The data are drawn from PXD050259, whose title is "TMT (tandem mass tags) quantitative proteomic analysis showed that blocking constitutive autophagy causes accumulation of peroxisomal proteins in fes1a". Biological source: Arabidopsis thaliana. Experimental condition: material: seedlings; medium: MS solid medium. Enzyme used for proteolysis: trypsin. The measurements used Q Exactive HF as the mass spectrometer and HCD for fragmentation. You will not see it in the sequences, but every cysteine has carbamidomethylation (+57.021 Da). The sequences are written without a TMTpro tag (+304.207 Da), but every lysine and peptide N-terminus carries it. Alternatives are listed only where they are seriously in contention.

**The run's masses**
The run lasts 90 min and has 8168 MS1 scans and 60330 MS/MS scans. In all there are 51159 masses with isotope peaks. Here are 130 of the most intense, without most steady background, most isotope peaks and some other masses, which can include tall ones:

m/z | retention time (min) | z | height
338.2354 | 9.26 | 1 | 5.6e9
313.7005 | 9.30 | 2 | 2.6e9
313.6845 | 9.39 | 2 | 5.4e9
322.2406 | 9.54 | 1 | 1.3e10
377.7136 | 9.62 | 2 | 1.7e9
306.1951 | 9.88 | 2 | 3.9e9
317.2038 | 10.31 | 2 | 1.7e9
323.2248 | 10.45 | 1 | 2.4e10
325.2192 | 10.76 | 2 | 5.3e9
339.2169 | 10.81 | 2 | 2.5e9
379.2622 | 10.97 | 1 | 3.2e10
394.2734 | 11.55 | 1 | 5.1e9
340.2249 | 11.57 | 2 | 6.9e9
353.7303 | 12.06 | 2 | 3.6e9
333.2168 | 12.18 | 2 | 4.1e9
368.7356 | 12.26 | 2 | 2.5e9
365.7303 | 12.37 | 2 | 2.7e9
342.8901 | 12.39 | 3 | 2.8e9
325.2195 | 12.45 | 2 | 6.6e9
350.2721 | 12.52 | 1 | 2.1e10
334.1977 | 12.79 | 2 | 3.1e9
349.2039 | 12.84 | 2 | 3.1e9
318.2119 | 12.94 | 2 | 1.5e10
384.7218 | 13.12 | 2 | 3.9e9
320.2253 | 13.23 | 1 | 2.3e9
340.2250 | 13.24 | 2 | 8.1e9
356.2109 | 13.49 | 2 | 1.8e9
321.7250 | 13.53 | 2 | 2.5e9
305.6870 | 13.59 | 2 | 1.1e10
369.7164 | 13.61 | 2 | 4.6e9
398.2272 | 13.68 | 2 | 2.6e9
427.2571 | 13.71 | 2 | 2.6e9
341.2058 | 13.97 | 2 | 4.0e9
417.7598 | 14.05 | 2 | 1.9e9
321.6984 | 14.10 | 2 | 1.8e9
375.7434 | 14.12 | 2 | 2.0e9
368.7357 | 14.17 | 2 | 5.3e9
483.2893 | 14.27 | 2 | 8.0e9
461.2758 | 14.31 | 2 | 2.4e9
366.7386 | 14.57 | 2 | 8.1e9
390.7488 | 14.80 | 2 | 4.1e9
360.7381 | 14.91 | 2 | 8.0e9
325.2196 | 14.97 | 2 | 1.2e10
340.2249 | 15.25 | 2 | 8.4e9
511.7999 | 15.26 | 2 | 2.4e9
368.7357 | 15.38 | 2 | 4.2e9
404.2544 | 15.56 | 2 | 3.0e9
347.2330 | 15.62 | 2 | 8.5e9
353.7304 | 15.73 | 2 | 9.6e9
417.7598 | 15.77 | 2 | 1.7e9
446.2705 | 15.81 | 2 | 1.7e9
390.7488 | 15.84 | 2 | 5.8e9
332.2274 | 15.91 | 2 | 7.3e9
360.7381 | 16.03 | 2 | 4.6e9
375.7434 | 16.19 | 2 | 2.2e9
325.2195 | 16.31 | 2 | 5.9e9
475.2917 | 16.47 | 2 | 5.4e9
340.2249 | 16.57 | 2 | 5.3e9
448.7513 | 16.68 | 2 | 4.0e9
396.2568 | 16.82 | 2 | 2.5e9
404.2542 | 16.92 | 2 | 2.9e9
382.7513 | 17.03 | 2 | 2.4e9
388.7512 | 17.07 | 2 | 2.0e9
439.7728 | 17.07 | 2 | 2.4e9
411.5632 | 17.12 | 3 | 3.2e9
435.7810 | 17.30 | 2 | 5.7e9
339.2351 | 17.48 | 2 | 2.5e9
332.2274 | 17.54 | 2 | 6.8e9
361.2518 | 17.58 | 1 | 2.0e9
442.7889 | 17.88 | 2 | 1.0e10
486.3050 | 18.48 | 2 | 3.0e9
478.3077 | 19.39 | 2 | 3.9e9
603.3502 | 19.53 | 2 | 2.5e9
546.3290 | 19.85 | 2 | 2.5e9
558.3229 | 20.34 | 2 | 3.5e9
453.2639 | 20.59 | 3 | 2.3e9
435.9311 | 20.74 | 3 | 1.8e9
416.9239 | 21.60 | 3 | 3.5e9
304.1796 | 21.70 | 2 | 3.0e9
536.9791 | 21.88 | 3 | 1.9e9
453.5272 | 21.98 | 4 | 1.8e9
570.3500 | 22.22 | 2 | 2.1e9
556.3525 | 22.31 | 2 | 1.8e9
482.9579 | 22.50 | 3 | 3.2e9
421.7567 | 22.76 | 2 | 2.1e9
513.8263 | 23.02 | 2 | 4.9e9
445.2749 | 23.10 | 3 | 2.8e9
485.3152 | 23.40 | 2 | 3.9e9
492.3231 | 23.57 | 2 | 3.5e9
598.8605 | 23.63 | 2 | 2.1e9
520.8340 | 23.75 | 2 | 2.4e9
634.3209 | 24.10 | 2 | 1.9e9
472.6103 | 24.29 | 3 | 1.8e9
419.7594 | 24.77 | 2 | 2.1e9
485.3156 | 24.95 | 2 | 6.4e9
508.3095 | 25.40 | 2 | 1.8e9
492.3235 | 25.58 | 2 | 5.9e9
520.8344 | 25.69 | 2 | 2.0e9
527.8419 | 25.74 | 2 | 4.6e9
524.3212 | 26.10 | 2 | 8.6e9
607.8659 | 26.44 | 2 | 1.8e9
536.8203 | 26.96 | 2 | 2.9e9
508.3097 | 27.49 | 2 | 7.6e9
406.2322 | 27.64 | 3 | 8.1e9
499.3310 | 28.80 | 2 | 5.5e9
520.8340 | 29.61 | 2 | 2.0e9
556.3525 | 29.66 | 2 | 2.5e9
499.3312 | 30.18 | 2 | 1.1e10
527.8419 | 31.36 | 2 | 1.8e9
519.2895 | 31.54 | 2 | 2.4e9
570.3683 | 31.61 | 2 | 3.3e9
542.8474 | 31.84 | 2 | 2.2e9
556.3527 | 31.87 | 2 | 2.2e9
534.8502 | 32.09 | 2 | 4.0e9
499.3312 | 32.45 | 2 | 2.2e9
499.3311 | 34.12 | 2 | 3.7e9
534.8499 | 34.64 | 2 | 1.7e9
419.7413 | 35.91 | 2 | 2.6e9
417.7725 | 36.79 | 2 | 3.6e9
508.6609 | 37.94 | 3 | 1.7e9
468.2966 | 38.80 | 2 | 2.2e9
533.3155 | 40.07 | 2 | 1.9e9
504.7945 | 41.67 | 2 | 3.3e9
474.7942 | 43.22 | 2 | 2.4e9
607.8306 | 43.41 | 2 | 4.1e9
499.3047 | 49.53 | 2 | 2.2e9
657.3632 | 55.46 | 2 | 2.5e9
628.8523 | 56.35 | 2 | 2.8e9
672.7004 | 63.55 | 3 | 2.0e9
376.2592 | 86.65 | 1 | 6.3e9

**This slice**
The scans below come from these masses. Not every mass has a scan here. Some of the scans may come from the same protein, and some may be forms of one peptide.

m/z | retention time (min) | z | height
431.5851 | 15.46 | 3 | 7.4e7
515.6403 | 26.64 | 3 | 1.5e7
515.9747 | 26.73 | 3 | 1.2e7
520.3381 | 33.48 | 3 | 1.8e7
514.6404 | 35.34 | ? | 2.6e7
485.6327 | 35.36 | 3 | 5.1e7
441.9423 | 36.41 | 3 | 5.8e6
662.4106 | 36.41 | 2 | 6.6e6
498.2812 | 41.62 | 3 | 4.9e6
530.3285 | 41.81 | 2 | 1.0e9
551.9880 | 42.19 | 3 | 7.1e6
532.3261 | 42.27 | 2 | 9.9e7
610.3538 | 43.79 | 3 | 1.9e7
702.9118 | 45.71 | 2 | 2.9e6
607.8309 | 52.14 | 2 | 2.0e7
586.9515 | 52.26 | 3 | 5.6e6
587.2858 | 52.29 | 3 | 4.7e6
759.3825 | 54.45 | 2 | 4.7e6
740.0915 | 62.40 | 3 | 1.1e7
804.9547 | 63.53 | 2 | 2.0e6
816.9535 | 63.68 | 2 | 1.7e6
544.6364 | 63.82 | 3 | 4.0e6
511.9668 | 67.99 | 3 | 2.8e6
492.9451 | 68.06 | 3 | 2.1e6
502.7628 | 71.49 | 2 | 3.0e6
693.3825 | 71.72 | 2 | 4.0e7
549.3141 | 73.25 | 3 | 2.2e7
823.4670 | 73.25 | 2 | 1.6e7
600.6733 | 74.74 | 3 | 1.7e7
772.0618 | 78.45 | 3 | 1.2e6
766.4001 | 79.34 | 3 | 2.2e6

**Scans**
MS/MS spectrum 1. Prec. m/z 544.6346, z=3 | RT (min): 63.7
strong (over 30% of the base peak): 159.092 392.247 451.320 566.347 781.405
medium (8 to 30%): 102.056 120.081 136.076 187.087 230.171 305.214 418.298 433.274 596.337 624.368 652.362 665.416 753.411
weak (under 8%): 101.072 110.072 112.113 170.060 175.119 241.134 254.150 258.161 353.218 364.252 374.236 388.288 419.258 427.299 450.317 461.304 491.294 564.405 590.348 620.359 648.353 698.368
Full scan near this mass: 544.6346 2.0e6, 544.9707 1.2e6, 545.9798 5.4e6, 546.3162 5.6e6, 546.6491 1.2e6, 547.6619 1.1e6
Peptide: SPYEWVDK [99%]
Source protein: Carbamoyl phosphate synthase small chain, chloroplastic (CARA, Q9LVW7)
Marked peaks: 102.056 = imm. E; 136.076 = imm. Y; 159.092 = imm. W; 305.214 = cleaved tag; 364.252 = a1; 392.247 = b1; 451.320 = y1; 461.304 = a2; 566.347 = y2; 624.368 = a3; 652.362 = b3; 665.416 = y3; 753.411 = a4; 781.405 = b4

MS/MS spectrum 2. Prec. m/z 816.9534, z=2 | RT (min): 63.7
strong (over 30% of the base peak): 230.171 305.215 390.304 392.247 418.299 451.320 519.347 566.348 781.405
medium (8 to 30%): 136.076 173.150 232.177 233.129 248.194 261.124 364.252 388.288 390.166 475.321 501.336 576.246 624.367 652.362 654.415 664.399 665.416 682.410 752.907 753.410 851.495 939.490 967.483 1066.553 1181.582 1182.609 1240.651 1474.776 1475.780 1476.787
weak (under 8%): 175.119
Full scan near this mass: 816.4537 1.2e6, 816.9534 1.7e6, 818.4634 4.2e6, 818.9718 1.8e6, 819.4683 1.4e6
Peptide: SPYEWVDK via the M+1 peak [99%]
Source protein: Carbamoyl phosphate synthase small chain, chloroplastic (CARA, Q9LVW7)
Marked peaks: 136.076 = imm. Y; 233.129 = int. PY-CO; 261.124 = int. PY; 305.215 = cleaved tag; 364.252 = a1; 390.166 = int. PYE; 392.247 = b1; 451.320 = y1; 566.348 = y2; 576.246 = int. PYEW; 624.367 = a3; 652.362 = b3; 665.416 = y3; 753.410 = a4; 781.405 = b4; 851.495 = y4; 939.490 = a5; 967.483 = b5; 1066.553 = b6; 1181.582 = b7; 1240.651 = y7

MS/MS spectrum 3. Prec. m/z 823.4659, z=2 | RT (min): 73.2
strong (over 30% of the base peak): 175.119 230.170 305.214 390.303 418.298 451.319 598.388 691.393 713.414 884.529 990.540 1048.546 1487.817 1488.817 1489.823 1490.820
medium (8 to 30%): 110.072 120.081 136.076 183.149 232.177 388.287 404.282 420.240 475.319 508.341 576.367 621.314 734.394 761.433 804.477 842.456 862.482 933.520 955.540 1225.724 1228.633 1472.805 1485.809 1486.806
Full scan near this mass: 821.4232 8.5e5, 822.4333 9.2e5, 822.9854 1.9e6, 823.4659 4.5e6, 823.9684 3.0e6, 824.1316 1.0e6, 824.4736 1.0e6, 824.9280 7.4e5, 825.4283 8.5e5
Peptide: IGTDIEDFK [99%]
Source protein: Farnesyl pyrophosphate synthase 1, mitochondrial (FPS1, Q09152) (or a close relative)
Marked peaks: 120.081 = imm. F; 305.214 = cleaved tag; 390.303 = a1; 418.298 = b1; 451.319 = y1; 475.319 = b2; 576.367 = b3; 598.388 = y2; 691.393 = b4; 713.414 = y3; 804.477 = b5; 842.456 = y4; 933.520 = b6; 955.540 = y5; 1048.546 = b7; 1228.633 = y8

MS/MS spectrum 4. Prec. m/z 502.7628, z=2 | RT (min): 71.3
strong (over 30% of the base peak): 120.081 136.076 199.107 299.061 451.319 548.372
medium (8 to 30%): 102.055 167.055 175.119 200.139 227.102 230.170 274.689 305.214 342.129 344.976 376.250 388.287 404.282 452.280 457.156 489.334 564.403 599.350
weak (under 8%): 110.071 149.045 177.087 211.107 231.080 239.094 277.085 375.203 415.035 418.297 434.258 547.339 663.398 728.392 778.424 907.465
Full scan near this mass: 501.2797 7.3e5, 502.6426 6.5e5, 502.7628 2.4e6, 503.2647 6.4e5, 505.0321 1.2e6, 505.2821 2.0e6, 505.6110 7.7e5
Peptide: not identified

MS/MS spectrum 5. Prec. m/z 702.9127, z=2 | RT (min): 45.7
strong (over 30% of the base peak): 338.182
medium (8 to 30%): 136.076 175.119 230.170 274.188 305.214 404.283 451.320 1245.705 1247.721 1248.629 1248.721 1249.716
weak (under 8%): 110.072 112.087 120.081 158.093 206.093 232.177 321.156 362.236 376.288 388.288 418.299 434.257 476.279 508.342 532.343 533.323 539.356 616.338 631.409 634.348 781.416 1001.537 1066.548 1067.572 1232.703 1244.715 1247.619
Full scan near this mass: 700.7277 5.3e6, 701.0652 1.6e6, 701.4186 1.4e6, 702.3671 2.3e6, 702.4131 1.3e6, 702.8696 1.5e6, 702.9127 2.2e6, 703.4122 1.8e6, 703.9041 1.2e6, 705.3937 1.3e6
Peptide: VQVLNGSEVR [99%]
Source protein: Tubulin-folding cofactor E (TFCE, Q8GRL7)
Marked peaks: 112.087 = imm. R-NH3; 158.093 = y1-NH3; 175.119 = y1; 274.188 = y2; 305.214 = cleaved tag; 376.288 = a1; 404.283 = b1; 532.343 = b2; 631.409 = b3; 1001.537 = y9

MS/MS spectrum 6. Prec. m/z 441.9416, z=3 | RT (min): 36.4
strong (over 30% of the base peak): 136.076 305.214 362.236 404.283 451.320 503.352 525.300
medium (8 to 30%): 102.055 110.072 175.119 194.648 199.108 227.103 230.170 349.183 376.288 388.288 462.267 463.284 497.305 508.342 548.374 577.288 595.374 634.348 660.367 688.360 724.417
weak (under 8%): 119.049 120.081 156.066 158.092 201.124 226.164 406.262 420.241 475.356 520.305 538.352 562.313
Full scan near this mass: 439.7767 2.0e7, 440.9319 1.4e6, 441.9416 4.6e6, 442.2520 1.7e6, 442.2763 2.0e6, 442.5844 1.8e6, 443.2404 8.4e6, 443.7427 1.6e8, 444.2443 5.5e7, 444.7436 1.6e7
Peptide: VVPEGSK [95%]
Source protein: (S)-ureidoglycine aminohydrolase cupin domain-containing protein (Q8LCZ1)
Marked peaks: 102.055 = imm. E; 226.164 = y1++; 305.214 = cleaved tag; 376.288 = a1; 404.283 = b1; 451.320 = y1; 475.356 = a2; 503.352 = b2; 538.352 = y2; 595.374 = y3; 724.417 = y4

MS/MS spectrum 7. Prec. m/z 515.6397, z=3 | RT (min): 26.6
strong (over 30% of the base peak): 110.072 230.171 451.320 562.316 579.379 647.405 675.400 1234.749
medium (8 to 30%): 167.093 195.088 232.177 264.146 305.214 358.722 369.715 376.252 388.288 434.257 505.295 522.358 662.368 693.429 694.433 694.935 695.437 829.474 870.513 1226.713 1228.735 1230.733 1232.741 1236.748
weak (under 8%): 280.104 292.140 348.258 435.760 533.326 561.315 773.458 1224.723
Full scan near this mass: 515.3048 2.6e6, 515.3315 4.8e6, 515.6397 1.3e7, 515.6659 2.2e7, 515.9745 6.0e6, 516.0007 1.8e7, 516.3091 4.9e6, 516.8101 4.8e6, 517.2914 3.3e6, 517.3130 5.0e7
Peptide: AEGIPGHGAK [99%]
Source protein: At1g44820 (At1g44820, Q9LPE9)
Marked peaks: 110.072 = imm. H; 167.093 = int. GH-CO; 195.088 = int. GH; 292.140 = int. PGH; 305.214 = cleaved tag; 348.258 = a1; 358.722 = y4++; 376.252 = b1; 435.760 = y6++; 451.320 = y1; 505.295 = b2; 522.358 = y2; 562.316 = b3; 579.379 = y3; 647.405 = a4; 675.400 = b4; 773.458 = y5; 829.474 = b6; 870.513 = y6

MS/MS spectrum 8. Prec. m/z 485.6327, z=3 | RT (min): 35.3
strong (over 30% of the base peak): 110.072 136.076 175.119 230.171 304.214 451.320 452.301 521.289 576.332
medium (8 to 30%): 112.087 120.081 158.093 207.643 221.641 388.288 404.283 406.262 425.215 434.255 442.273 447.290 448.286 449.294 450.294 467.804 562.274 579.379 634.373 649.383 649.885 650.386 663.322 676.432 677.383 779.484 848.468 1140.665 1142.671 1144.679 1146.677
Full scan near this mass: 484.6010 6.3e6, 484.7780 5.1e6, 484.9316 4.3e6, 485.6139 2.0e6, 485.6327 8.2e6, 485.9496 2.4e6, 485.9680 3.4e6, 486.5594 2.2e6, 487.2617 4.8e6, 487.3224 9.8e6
Peptide: TDLVDKR [95%]
Source protein: Ras-related protein RABH1b (RABH1B, O80501) (or a close relative)
Marked peaks: 112.087 = imm. R-NH3; 158.093 = y1-NH3; 175.119 = y1; 304.214 = y2++; 406.262 = b1; 467.804 = y5++; 521.289 = b2; 634.373 = b3; 848.468 = b5

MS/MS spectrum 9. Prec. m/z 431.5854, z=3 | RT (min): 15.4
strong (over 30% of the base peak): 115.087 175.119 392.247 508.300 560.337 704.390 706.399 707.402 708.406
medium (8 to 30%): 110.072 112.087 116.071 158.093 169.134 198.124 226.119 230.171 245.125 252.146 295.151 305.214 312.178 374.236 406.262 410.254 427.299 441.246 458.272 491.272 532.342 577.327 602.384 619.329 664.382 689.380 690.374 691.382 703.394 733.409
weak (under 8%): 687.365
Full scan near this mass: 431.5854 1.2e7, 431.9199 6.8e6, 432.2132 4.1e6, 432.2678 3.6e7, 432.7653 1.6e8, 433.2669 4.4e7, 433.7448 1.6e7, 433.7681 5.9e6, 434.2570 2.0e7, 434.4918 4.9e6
Peptide: SPAPQPVHR [99%]
Source protein: CHCH domain protein (AT12CYS-1, F4KDN4)
Marked peaks: 110.072 = imm. H; 112.087 = imm. R-NH3; 158.093 = y1-NH3; 175.119 = y1; 198.124 = int. PQ-CO; 226.119 = int. PQ; 295.151 = y2-NH3; 305.214 = cleaved tag; 312.178 = y2; 392.247 = b1; 491.272 = y4-NH3; 508.300 = y4; 532.342 = a3; 560.337 = b3; 619.329 = y5-NH3; 733.409 = y6

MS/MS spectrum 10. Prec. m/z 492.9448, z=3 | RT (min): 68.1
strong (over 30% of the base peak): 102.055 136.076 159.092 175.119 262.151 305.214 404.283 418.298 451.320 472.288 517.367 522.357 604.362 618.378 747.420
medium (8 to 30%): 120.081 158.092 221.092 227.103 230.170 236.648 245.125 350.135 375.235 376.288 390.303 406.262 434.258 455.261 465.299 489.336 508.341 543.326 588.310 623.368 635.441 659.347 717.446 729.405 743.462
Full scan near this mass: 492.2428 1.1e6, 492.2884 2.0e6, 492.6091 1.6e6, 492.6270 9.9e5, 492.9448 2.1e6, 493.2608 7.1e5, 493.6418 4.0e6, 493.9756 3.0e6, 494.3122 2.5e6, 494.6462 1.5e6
Peptide: IAEEWAPSIR via the M+1 peak [99%]
Source protein: At1g44820 (At1g44820, Q9LPE9)
Marked peaks: 102.055 = imm. E; 158.092 = y1-NH3; 159.092 = imm. W; 175.119 = y1; 236.648 = y4++; 305.214 = cleaved tag; 375.235 = y3; 390.303 = a1; 418.298 = b1; 455.261 = y4-NH3; 472.288 = y4; 489.336 = b2; 543.326 = y5; 618.378 = b3; 729.405 = y6; 747.420 = b4

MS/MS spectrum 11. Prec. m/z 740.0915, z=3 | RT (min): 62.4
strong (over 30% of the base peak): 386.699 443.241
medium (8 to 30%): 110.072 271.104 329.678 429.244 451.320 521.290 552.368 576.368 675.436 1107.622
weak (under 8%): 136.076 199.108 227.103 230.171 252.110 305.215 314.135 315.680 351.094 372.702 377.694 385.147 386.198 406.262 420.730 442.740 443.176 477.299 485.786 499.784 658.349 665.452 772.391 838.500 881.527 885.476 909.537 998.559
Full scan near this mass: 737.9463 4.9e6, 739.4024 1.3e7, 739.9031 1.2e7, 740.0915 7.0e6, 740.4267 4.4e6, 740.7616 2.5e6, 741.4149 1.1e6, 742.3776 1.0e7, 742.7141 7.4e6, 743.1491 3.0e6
Peptide: TDHNLLIPESELTK [99%]
Source protein: Octanoyltransferase LIP2, mitochondrial (LIP2, Q9SXP7)
Marked peaks: 110.072 = imm. H; 199.108 = int. PE-CO; 227.103 = int. PE; 252.110 = int. HN; 305.215 = cleaved tag; 314.135 = int. PES; 329.678 = b3++; 377.694 = b4-H2O++; 386.699 = b4++; 406.262 = b1; 443.176 = int. PESE; 443.241 = b5++; 451.320 = y1; 499.784 = b6++; 521.290 = b2; 552.368 = y2; 658.349 = b3; 665.452 = y3; 772.391 = b4; 881.527 = y5; 885.476 = b5; 998.559 = b6; 1107.622 = y7
Probable second peptide in the scan: TAVVYALANHD, charge 2, m/z 739.41; its peaks: 271.104 = y2; 385.147 = y3; 477.299 = b2; 576.368 = b3; 675.436 = b4; 838.500 = b5; 909.537 = b6

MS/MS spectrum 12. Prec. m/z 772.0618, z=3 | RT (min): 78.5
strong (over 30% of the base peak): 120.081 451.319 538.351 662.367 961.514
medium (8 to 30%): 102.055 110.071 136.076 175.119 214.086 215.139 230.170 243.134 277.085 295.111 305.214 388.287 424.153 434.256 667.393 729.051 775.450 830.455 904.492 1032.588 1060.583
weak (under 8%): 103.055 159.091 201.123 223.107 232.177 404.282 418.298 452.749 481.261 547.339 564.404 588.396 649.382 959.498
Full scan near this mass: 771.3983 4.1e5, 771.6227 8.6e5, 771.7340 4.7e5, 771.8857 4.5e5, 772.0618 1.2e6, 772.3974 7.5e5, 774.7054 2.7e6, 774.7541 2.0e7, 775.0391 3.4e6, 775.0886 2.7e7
Peptide: ELDLEGVFM(ox)EYESK via the M+1 peak [99%]
Source protein: Farnesyl pyrophosphate synthase 1, mitochondrial (FPS1, Q09152)
Marked peaks: 102.055 = imm. E; 120.081 = imm. F; 136.076 = imm. Y; 215.139 = int. LE-CO; 243.134 = int. LE; 277.085 = int. M(ox)E; 295.111 = int. FM(ox); 305.214 = cleaved tag; 424.153 = int. FM(ox)E; 434.256 = b1; 451.319 = y1; 538.351 = y2; 547.339 = b2; 649.382 = y3-H2O; 662.367 = b3; 667.393 = y3; 775.450 = b4; 830.455 = y4; 904.492 = b5; 959.498 = y5; 961.514 = b6; 1032.588 = a7; 1060.583 = b7

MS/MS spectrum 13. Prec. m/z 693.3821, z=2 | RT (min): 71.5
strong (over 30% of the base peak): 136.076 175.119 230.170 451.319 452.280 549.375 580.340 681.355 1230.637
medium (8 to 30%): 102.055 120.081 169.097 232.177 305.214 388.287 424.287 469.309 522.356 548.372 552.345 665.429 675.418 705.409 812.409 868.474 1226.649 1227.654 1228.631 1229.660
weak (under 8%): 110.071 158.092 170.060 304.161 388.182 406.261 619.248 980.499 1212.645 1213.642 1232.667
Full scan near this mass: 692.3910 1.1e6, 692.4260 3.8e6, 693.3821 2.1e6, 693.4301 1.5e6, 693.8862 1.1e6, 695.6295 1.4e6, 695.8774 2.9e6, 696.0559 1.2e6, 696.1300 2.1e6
Peptide: TLADYLTER [99%]
Source protein: Carbamoyl phosphate synthase small chain, chloroplastic (CARA, Q9LVW7)
Marked peaks: 102.055 = imm. E; 136.076 = imm. Y; 158.092 = y1-NH3; 175.119 = y1; 304.161 = y2; 305.214 = cleaved tag; 388.182 = y3-NH3; 406.261 = b1; 681.355 = y5; 705.409 = b4; 868.474 = b5; 980.499 = y8

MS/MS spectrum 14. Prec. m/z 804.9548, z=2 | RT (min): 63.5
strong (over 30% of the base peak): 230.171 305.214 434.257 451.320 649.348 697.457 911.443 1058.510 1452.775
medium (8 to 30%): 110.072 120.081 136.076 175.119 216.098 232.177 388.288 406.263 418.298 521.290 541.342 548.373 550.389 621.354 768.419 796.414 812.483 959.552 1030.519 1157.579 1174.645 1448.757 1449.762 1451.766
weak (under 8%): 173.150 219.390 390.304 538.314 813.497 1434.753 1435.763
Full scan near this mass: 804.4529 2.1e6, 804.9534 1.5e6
Peptide: ESQFDFVK via the M+1 peak [99%]
Source protein: At1g44820 (At1g44820, Q9LPE9)
Marked peaks: 120.081 = imm. F; 216.098 = int. SQ; 305.214 = cleaved tag; 406.263 = a1; 434.257 = b1; 451.320 = y1; 521.290 = b2; 550.389 = y2; 621.354 = a3; 649.348 = b3; 697.457 = y3; 768.419 = a4; 796.414 = b4; 812.483 = y4; 911.443 = b5; 959.552 = y5; 1030.519 = a6; 1058.510 = b6; 1157.579 = b7; 1174.645 = y7

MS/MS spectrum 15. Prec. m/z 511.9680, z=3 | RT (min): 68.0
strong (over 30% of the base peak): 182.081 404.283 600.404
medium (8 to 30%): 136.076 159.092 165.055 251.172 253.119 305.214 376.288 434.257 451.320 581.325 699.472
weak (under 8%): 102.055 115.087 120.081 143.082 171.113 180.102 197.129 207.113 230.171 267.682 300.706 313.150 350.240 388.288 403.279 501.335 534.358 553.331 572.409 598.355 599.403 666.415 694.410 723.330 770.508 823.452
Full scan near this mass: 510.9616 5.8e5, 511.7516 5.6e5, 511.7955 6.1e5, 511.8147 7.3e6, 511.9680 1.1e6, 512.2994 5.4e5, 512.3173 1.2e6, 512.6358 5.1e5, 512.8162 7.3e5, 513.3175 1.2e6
Peptide: EFIELM(ox)K [99%]
Source protein: Carbamoyl phosphate synthase small chain, chloroplastic (CARA, Q9LVW7)
Marked peaks: 102.055 = imm. E; 120.081 = imm. F; 305.214 = cleaved tag; 434.257 = b1; 451.320 = y1; 534.358 = y2-CH4SO; 553.331 = a2; 581.325 = b2; 598.355 = y2; 666.415 = a3; 694.410 = b3; 823.452 = b4

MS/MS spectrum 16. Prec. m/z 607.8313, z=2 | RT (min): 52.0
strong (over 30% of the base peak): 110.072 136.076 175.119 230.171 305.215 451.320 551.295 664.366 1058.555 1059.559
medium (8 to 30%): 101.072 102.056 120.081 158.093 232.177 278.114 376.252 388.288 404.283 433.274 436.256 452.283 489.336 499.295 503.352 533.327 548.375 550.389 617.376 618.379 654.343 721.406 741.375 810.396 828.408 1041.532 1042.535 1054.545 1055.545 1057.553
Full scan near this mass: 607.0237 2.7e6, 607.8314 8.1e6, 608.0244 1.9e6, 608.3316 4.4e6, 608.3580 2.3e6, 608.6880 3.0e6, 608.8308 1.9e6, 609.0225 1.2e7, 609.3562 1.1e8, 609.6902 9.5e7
Peptide: MLDYNVR [90%]
Source protein: Farnesyl pyrophosphate synthase 1, mitochondrial (FPS1, Q09152) (or a close relative)
Marked peaks: 136.076 = imm. Y; 158.093 = y1-NH3; 175.119 = y1; 305.215 = cleaved tag; 436.256 = b1; 551.295 = y4; 664.366 = b3

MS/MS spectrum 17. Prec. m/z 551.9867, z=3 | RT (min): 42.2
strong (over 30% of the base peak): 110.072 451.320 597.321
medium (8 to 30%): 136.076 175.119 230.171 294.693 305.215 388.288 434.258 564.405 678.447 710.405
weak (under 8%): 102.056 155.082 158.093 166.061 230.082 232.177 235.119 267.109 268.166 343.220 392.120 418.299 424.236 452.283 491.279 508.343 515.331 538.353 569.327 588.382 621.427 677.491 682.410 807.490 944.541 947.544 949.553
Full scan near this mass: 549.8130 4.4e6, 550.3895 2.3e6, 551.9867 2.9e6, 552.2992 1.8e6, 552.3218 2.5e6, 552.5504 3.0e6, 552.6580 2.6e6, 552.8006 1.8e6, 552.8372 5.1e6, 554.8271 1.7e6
Peptide: EYIHEGGLK [99%]
Source protein: soluble epoxide hydrolase (At4g02340, A0A178V3C7)
Marked peaks: 102.056 = imm. E; 110.072 = imm. H; 136.076 = imm. Y; 267.109 = int. HE; 305.215 = cleaved tag; 424.236 = b4++; 434.258 = b1; 451.320 = y1; 564.405 = y2; 569.327 = a2; 597.321 = b2; 621.427 = y3; 678.447 = y4; 682.410 = a3; 710.405 = b3; 807.490 = y5; 944.541 = y6

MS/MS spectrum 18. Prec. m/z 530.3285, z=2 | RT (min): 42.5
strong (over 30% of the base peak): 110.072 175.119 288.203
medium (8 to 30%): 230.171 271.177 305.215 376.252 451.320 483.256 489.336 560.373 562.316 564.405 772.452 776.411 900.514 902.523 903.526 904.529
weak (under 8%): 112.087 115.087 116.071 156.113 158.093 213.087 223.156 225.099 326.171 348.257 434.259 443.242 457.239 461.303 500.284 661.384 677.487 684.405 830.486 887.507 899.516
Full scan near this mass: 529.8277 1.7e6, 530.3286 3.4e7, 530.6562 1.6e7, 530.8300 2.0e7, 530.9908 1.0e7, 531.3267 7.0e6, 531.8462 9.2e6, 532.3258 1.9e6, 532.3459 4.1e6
Peptide: AIAPDLR [95%]
Source protein: soluble epoxide hydrolase (At4g02340, A0A178V3C7)
Marked peaks: 112.087 = imm. R-NH3; 158.093 = y1-NH3; 175.119 = y1; 213.087 = int. PD; 271.177 = y2-NH3; 288.203 = y2; 305.215 = cleaved tag; 326.171 = int. PDL; 348.257 = a1; 376.252 = b1; 483.256 = y4-NH3; 489.336 = b2; 500.284 = y4; 560.373 = b3; 684.405 = y6; 772.452 = b5

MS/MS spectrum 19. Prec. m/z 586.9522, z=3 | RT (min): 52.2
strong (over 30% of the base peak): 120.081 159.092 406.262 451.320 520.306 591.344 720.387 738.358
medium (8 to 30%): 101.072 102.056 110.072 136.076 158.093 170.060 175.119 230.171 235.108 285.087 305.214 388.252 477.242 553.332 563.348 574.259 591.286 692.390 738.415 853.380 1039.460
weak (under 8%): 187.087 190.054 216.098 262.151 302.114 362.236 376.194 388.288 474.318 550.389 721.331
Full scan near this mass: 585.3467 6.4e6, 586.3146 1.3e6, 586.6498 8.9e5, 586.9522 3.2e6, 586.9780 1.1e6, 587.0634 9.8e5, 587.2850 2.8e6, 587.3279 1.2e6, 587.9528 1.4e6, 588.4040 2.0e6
Peptide: TNAEWDFNTNSR [99%]
Source protein: Carbamoyl phosphate synthase small chain, chloroplastic (CARA, Q9LVW7)
Marked peaks: 102.056 = imm. E; 120.081 = imm. F; 158.093 = y1-NH3; 159.092 = imm. W; 175.119 = y1; 216.098 = int. NT; 262.151 = y2; 302.114 = int. WD; 305.214 = cleaved tag; 376.194 = y3; 406.262 = b1; 477.242 = y4; 520.306 = b2; 563.348 = a3; 574.259 = y5-NH3; 591.286 = y5; 591.344 = b3; 692.390 = a4; 720.387 = b4; 721.331 = y6-NH3; 738.358 = y6; 853.380 = y7; 1039.460 = y8

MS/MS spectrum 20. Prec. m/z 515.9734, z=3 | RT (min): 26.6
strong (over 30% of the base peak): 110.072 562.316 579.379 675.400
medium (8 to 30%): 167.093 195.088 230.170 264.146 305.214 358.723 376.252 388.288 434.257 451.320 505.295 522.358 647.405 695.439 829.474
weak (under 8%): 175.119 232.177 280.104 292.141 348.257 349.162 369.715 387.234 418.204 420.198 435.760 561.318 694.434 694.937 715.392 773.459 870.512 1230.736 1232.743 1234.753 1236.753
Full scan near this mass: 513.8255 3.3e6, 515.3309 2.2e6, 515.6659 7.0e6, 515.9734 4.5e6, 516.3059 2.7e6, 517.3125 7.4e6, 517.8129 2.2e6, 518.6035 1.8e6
Peptide: AEGIPGHGAK via the M+1 peak [99%]
Source protein: At1g44820 (At1g44820, Q9LPE9)
Marked peaks: 110.072 = imm. H; 167.093 = int. GH-CO; 195.088 = int. GH; 292.141 = int. PGH; 305.214 = cleaved tag; 348.257 = a1; 349.162 = int. PGHG; 358.723 = y4++; 376.252 = b1; 387.234 = y5++; 420.198 = int. PGHGA; 435.760 = y6++; 451.320 = y1; 505.295 = b2; 522.358 = y2; 562.316 = b3; 579.379 = y3; 647.405 = a4; 675.400 = b4; 773.459 = y5; 829.474 = b6; 870.512 = y6

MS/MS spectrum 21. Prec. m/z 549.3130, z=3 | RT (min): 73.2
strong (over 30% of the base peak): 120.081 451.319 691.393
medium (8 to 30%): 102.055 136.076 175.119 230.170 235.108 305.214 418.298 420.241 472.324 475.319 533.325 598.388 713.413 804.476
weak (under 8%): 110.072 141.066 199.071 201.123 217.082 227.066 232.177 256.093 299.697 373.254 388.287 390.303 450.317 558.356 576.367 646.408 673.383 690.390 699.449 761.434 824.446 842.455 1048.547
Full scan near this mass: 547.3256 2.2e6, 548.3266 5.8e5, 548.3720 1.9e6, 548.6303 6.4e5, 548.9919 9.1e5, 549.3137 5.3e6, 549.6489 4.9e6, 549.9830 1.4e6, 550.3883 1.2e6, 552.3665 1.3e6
Same neutral mass as scan 3, at another charge and at about the same time. Shared peaks include scan 3's b3, b4, b5, b7, y1, y2, y3 and y4.
Peptide: IGTDIEDFK [99%]
Source protein: Farnesyl pyrophosphate synthase 1, mitochondrial (FPS1, Q09152) (or a close relative)
Marked peaks: 102.055 = imm. E; 120.081 = imm. F; 199.071 = int. TD-H2O; 217.082 = int. TD; 299.697 = y2++; 305.214 = cleaved tag; 390.303 = a1; 418.298 = b1; 451.319 = y1; 475.319 = b2; 558.356 = b3-H2O; 576.367 = b3; 598.388 = y2; 673.383 = b4-H2O; 691.393 = b4; 713.413 = y3; 804.476 = b5; 824.446 = y4-H2O; 842.455 = y4; 1048.547 = b7

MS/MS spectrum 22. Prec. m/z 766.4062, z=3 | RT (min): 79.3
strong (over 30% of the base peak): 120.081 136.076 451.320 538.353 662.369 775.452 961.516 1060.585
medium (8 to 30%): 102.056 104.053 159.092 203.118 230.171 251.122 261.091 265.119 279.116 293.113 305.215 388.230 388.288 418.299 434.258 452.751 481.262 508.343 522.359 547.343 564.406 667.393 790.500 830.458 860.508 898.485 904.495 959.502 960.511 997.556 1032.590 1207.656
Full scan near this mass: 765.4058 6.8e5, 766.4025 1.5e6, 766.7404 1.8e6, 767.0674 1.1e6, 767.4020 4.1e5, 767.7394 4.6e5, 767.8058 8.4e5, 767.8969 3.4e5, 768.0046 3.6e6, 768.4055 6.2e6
Peptide: ELDLEGVFMEYESK [90%]
Source protein: Farnesyl pyrophosphate synthase 1, mitochondrial (FPS1, Q09152)
Marked peaks: 102.056 = imm. E; 104.053 = imm. M; 120.081 = imm. F; 136.076 = imm. Y; 251.122 = int. FM-CO; 261.091 = int. ME; 265.119 = int. EY-CO; 279.116 = int. FM; 293.113 = int. EY; 305.215 = cleaved tag; 434.258 = b1; 451.320 = y1; 538.353 = y2; 547.343 = b2; 662.369 = b3; 667.393 = y3; 775.452 = b4; 830.458 = y4; 904.495 = b5; 959.502 = y5; 960.511 = y5 isotope; 961.516 = b6; 1032.590 = a7; 1060.585 = b7; 1207.656 = b8

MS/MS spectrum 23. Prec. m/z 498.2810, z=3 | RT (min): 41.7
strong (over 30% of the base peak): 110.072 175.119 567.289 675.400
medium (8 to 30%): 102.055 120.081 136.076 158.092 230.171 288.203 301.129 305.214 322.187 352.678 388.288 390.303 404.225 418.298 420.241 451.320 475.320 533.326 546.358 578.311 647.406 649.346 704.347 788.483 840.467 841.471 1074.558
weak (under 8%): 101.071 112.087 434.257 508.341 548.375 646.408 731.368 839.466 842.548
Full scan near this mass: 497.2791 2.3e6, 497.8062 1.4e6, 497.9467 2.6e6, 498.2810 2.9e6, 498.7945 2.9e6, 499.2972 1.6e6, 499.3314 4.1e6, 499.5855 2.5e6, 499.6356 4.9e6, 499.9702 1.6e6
Peptide: IGAELHYTQR via the M+1 peak [99%]
Source protein: Octanoyltransferase LIP2, mitochondrial (LIP2, Q9SXP7)
Marked peaks: 101.071 = imm. Q; 102.055 = imm. E; 110.072 = imm. H; 112.087 = imm. R-NH3; 136.076 = imm. Y; 158.092 = y1-NH3; 175.119 = y1; 301.129 = int. HY; 305.214 = cleaved tag; 352.678 = y5++; 390.303 = a1; 404.225 = y3; 418.298 = b1; 475.320 = b2; 546.358 = b3; 567.289 = y4; 647.406 = a4; 675.400 = b4; 704.347 = y5; 788.483 = b5

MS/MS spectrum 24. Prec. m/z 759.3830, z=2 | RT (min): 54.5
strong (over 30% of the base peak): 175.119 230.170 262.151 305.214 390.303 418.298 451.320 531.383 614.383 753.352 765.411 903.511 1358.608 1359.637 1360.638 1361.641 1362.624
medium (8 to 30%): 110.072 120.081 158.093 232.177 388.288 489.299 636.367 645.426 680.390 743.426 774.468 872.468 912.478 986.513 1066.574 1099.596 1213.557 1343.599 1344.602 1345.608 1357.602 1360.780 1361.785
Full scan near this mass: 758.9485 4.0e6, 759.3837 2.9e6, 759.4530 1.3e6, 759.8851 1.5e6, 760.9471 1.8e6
Peptide: PSFEFTNESR [99%]
Source protein: Farnesyl pyrophosphate synthase 1, mitochondrial (FPS1, Q09152)
Marked peaks: 120.081 = imm. F; 158.093 = y1-NH3; 175.119 = y1; 262.151 = y2; 305.214 = cleaved tag; 489.299 = b2; 636.367 = b3; 753.352 = y6; 765.411 = b4; 912.478 = b5

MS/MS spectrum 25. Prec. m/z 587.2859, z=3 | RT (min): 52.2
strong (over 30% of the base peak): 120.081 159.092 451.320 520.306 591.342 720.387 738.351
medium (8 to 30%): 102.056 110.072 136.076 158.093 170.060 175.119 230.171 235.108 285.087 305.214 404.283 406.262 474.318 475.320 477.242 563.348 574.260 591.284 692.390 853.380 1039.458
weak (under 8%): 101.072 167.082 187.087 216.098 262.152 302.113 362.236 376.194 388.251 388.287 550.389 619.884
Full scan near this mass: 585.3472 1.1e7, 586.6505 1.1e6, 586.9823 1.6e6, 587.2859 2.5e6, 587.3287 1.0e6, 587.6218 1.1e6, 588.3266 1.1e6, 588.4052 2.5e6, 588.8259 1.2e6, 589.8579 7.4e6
Peptide: TNAEWDFNTNSR via the M+1 peak [99%]
Source protein: Carbamoyl phosphate synthase small chain, chloroplastic (CARA, Q9LVW7)
Marked peaks: 102.056 = imm. E; 120.081 = imm. F; 158.093 = y1-NH3; 159.092 = imm. W; 175.119 = y1; 216.098 = int. NT; 262.152 = y2; 302.113 = int. WD; 305.214 = cleaved tag; 376.194 = y3; 406.262 = b1; 477.242 = y4; 520.306 = b2; 563.348 = a3; 574.260 = y5-NH3; 591.284 = y5; 591.342 = b3; 692.390 = a4; 720.387 = b4; 738.351 = y6; 853.380 = y7; 1039.458 = y8

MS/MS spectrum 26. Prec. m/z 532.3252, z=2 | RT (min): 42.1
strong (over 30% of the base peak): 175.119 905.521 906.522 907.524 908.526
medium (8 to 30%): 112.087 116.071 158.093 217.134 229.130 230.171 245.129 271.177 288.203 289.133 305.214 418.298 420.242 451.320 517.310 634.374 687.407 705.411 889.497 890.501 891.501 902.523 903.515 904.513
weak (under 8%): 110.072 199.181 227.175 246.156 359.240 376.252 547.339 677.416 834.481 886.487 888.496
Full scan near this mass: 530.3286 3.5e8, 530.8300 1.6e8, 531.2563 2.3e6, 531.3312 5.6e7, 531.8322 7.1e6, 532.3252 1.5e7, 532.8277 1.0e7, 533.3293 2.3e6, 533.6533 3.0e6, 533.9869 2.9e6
Peptide: LESAALR [65%] or LESAIAR [15%] or another sequence or form [20%]
Marked peaks, taking the likeliest candidate: 112.087 = imm. R-NH3; 158.093 = y1-NH3; 175.119 = y1; 271.177 = y2-NH3; 288.203 = y2; 305.214 = cleaved tag; 359.240 = y3; 418.298 = b1; 517.310 = y5; 547.339 = b2; 634.374 = b3; 677.416 = a4; 687.407 = b4-H2O; 705.411 = b4

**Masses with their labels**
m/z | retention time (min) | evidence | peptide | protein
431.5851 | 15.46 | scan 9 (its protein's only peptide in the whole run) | SPAPQPVHR | AT12CYS-1 (rests on one peptide)
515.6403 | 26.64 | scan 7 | AEGIPGHGAK | At1g44820 (Q9LPE9)
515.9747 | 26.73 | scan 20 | AEGIPGHGAK via the M+1 peak | At1g44820 (Q9LPE9)
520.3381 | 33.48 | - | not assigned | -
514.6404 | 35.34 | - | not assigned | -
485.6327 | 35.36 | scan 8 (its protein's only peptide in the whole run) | TDLVDKR | RABH1B (or a close relative) (rests on one peptide)
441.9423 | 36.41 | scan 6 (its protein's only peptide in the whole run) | VVPEGSK | (S)-ureidoglycine aminohydrolase cupin domain-containing protein (Q8LCZ1) (rests on one peptide)
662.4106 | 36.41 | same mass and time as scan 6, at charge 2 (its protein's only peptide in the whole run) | VVPEGSK | (S)-ureidoglycine aminohydrolase cupin domain-containing protein (Q8LCZ1) (rests on one peptide)
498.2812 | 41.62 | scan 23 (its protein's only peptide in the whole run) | IGAELHYTQR via the M+1 peak | LIP2 (rests on one peptide)
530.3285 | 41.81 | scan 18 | AIAPDLR | soluble epoxide hydrolase (A0A178V3C7)
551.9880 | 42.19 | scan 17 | EYIHEGGLK | soluble epoxide hydrolase (A0A178V3C7)
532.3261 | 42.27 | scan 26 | LESAALR (uncertain) | -
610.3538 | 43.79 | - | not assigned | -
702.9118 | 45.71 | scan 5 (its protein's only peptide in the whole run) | VQVLNGSEVR | TFCE (rests on one peptide)
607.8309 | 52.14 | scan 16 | MLDYNVR | FPS1 (or a close relative)
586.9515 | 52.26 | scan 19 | TNAEWDFNTNSR | CARA
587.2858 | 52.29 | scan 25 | TNAEWDFNTNSR via the M+1 peak | CARA
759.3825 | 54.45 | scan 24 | PSFEFTNESR | FPS1
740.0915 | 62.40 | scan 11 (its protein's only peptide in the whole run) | TDHNLLIPESELTK | LIP2 (rests on one peptide)
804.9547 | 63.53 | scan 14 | ESQFDFVK via the M+1 peak | At1g44820 (Q9LPE9)
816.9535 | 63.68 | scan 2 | SPYEWVDK via the M+1 peak | CARA
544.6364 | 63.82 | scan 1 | SPYEWVDK | CARA
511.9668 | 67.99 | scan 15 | EFIELM(ox)K | CARA
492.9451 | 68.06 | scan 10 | IAEEWAPSIR via the M+1 peak | At1g44820 (Q9LPE9)
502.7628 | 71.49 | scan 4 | not assigned | -
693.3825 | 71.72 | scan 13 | TLADYLTER | CARA
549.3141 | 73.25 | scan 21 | IGTDIEDFK | FPS1 (or a close relative)
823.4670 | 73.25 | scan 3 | IGTDIEDFK | FPS1 (or a close relative)
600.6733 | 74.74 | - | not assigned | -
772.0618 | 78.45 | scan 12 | ELDLEGVFM(ox)EYESK via the M+1 peak | FPS1
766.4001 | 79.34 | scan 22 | ELDLEGVFMEYESK | FPS1

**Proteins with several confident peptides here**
- Scans 1, 2, 13, 15, 19 and 25: 4 peptides of Carbamoyl phosphate synthase small chain, chloroplastic (CARA, Q9LVW7). These scans cover residues 150-158, 218-237 and 418-424 of its 430 residues.
- Scans 3, 12, 16, 21, 22 and 24: 4 peptides of Farnesyl pyrophosphate synthase 1, mitochondrial (FPS1, Q09152). These scans cover residues 65-74, 80-86, 289-297 and 338-351 of its 384 residues. 2 of the peptides could also come from a close relative.
- Scans 7, 10, 14 and 20: 3 peptides of At1g44820 (At1g44820, Q9LPE9). These scans cover residues 217-226, 248-255 and 312-321 of its 438 residues.
- Scans 11 and 23: 2 peptides of Octanoyltransferase LIP2, mitochondrial (LIP2, Q9SXP7). These scans cover residues 56-79 of its 235 residues.
- Scans 17 and 18: 2 peptides of soluble epoxide hydrolase (At4g02340, A0A178V3C7). These scans cover residues 54-60 and 270-278 of its 324 residues.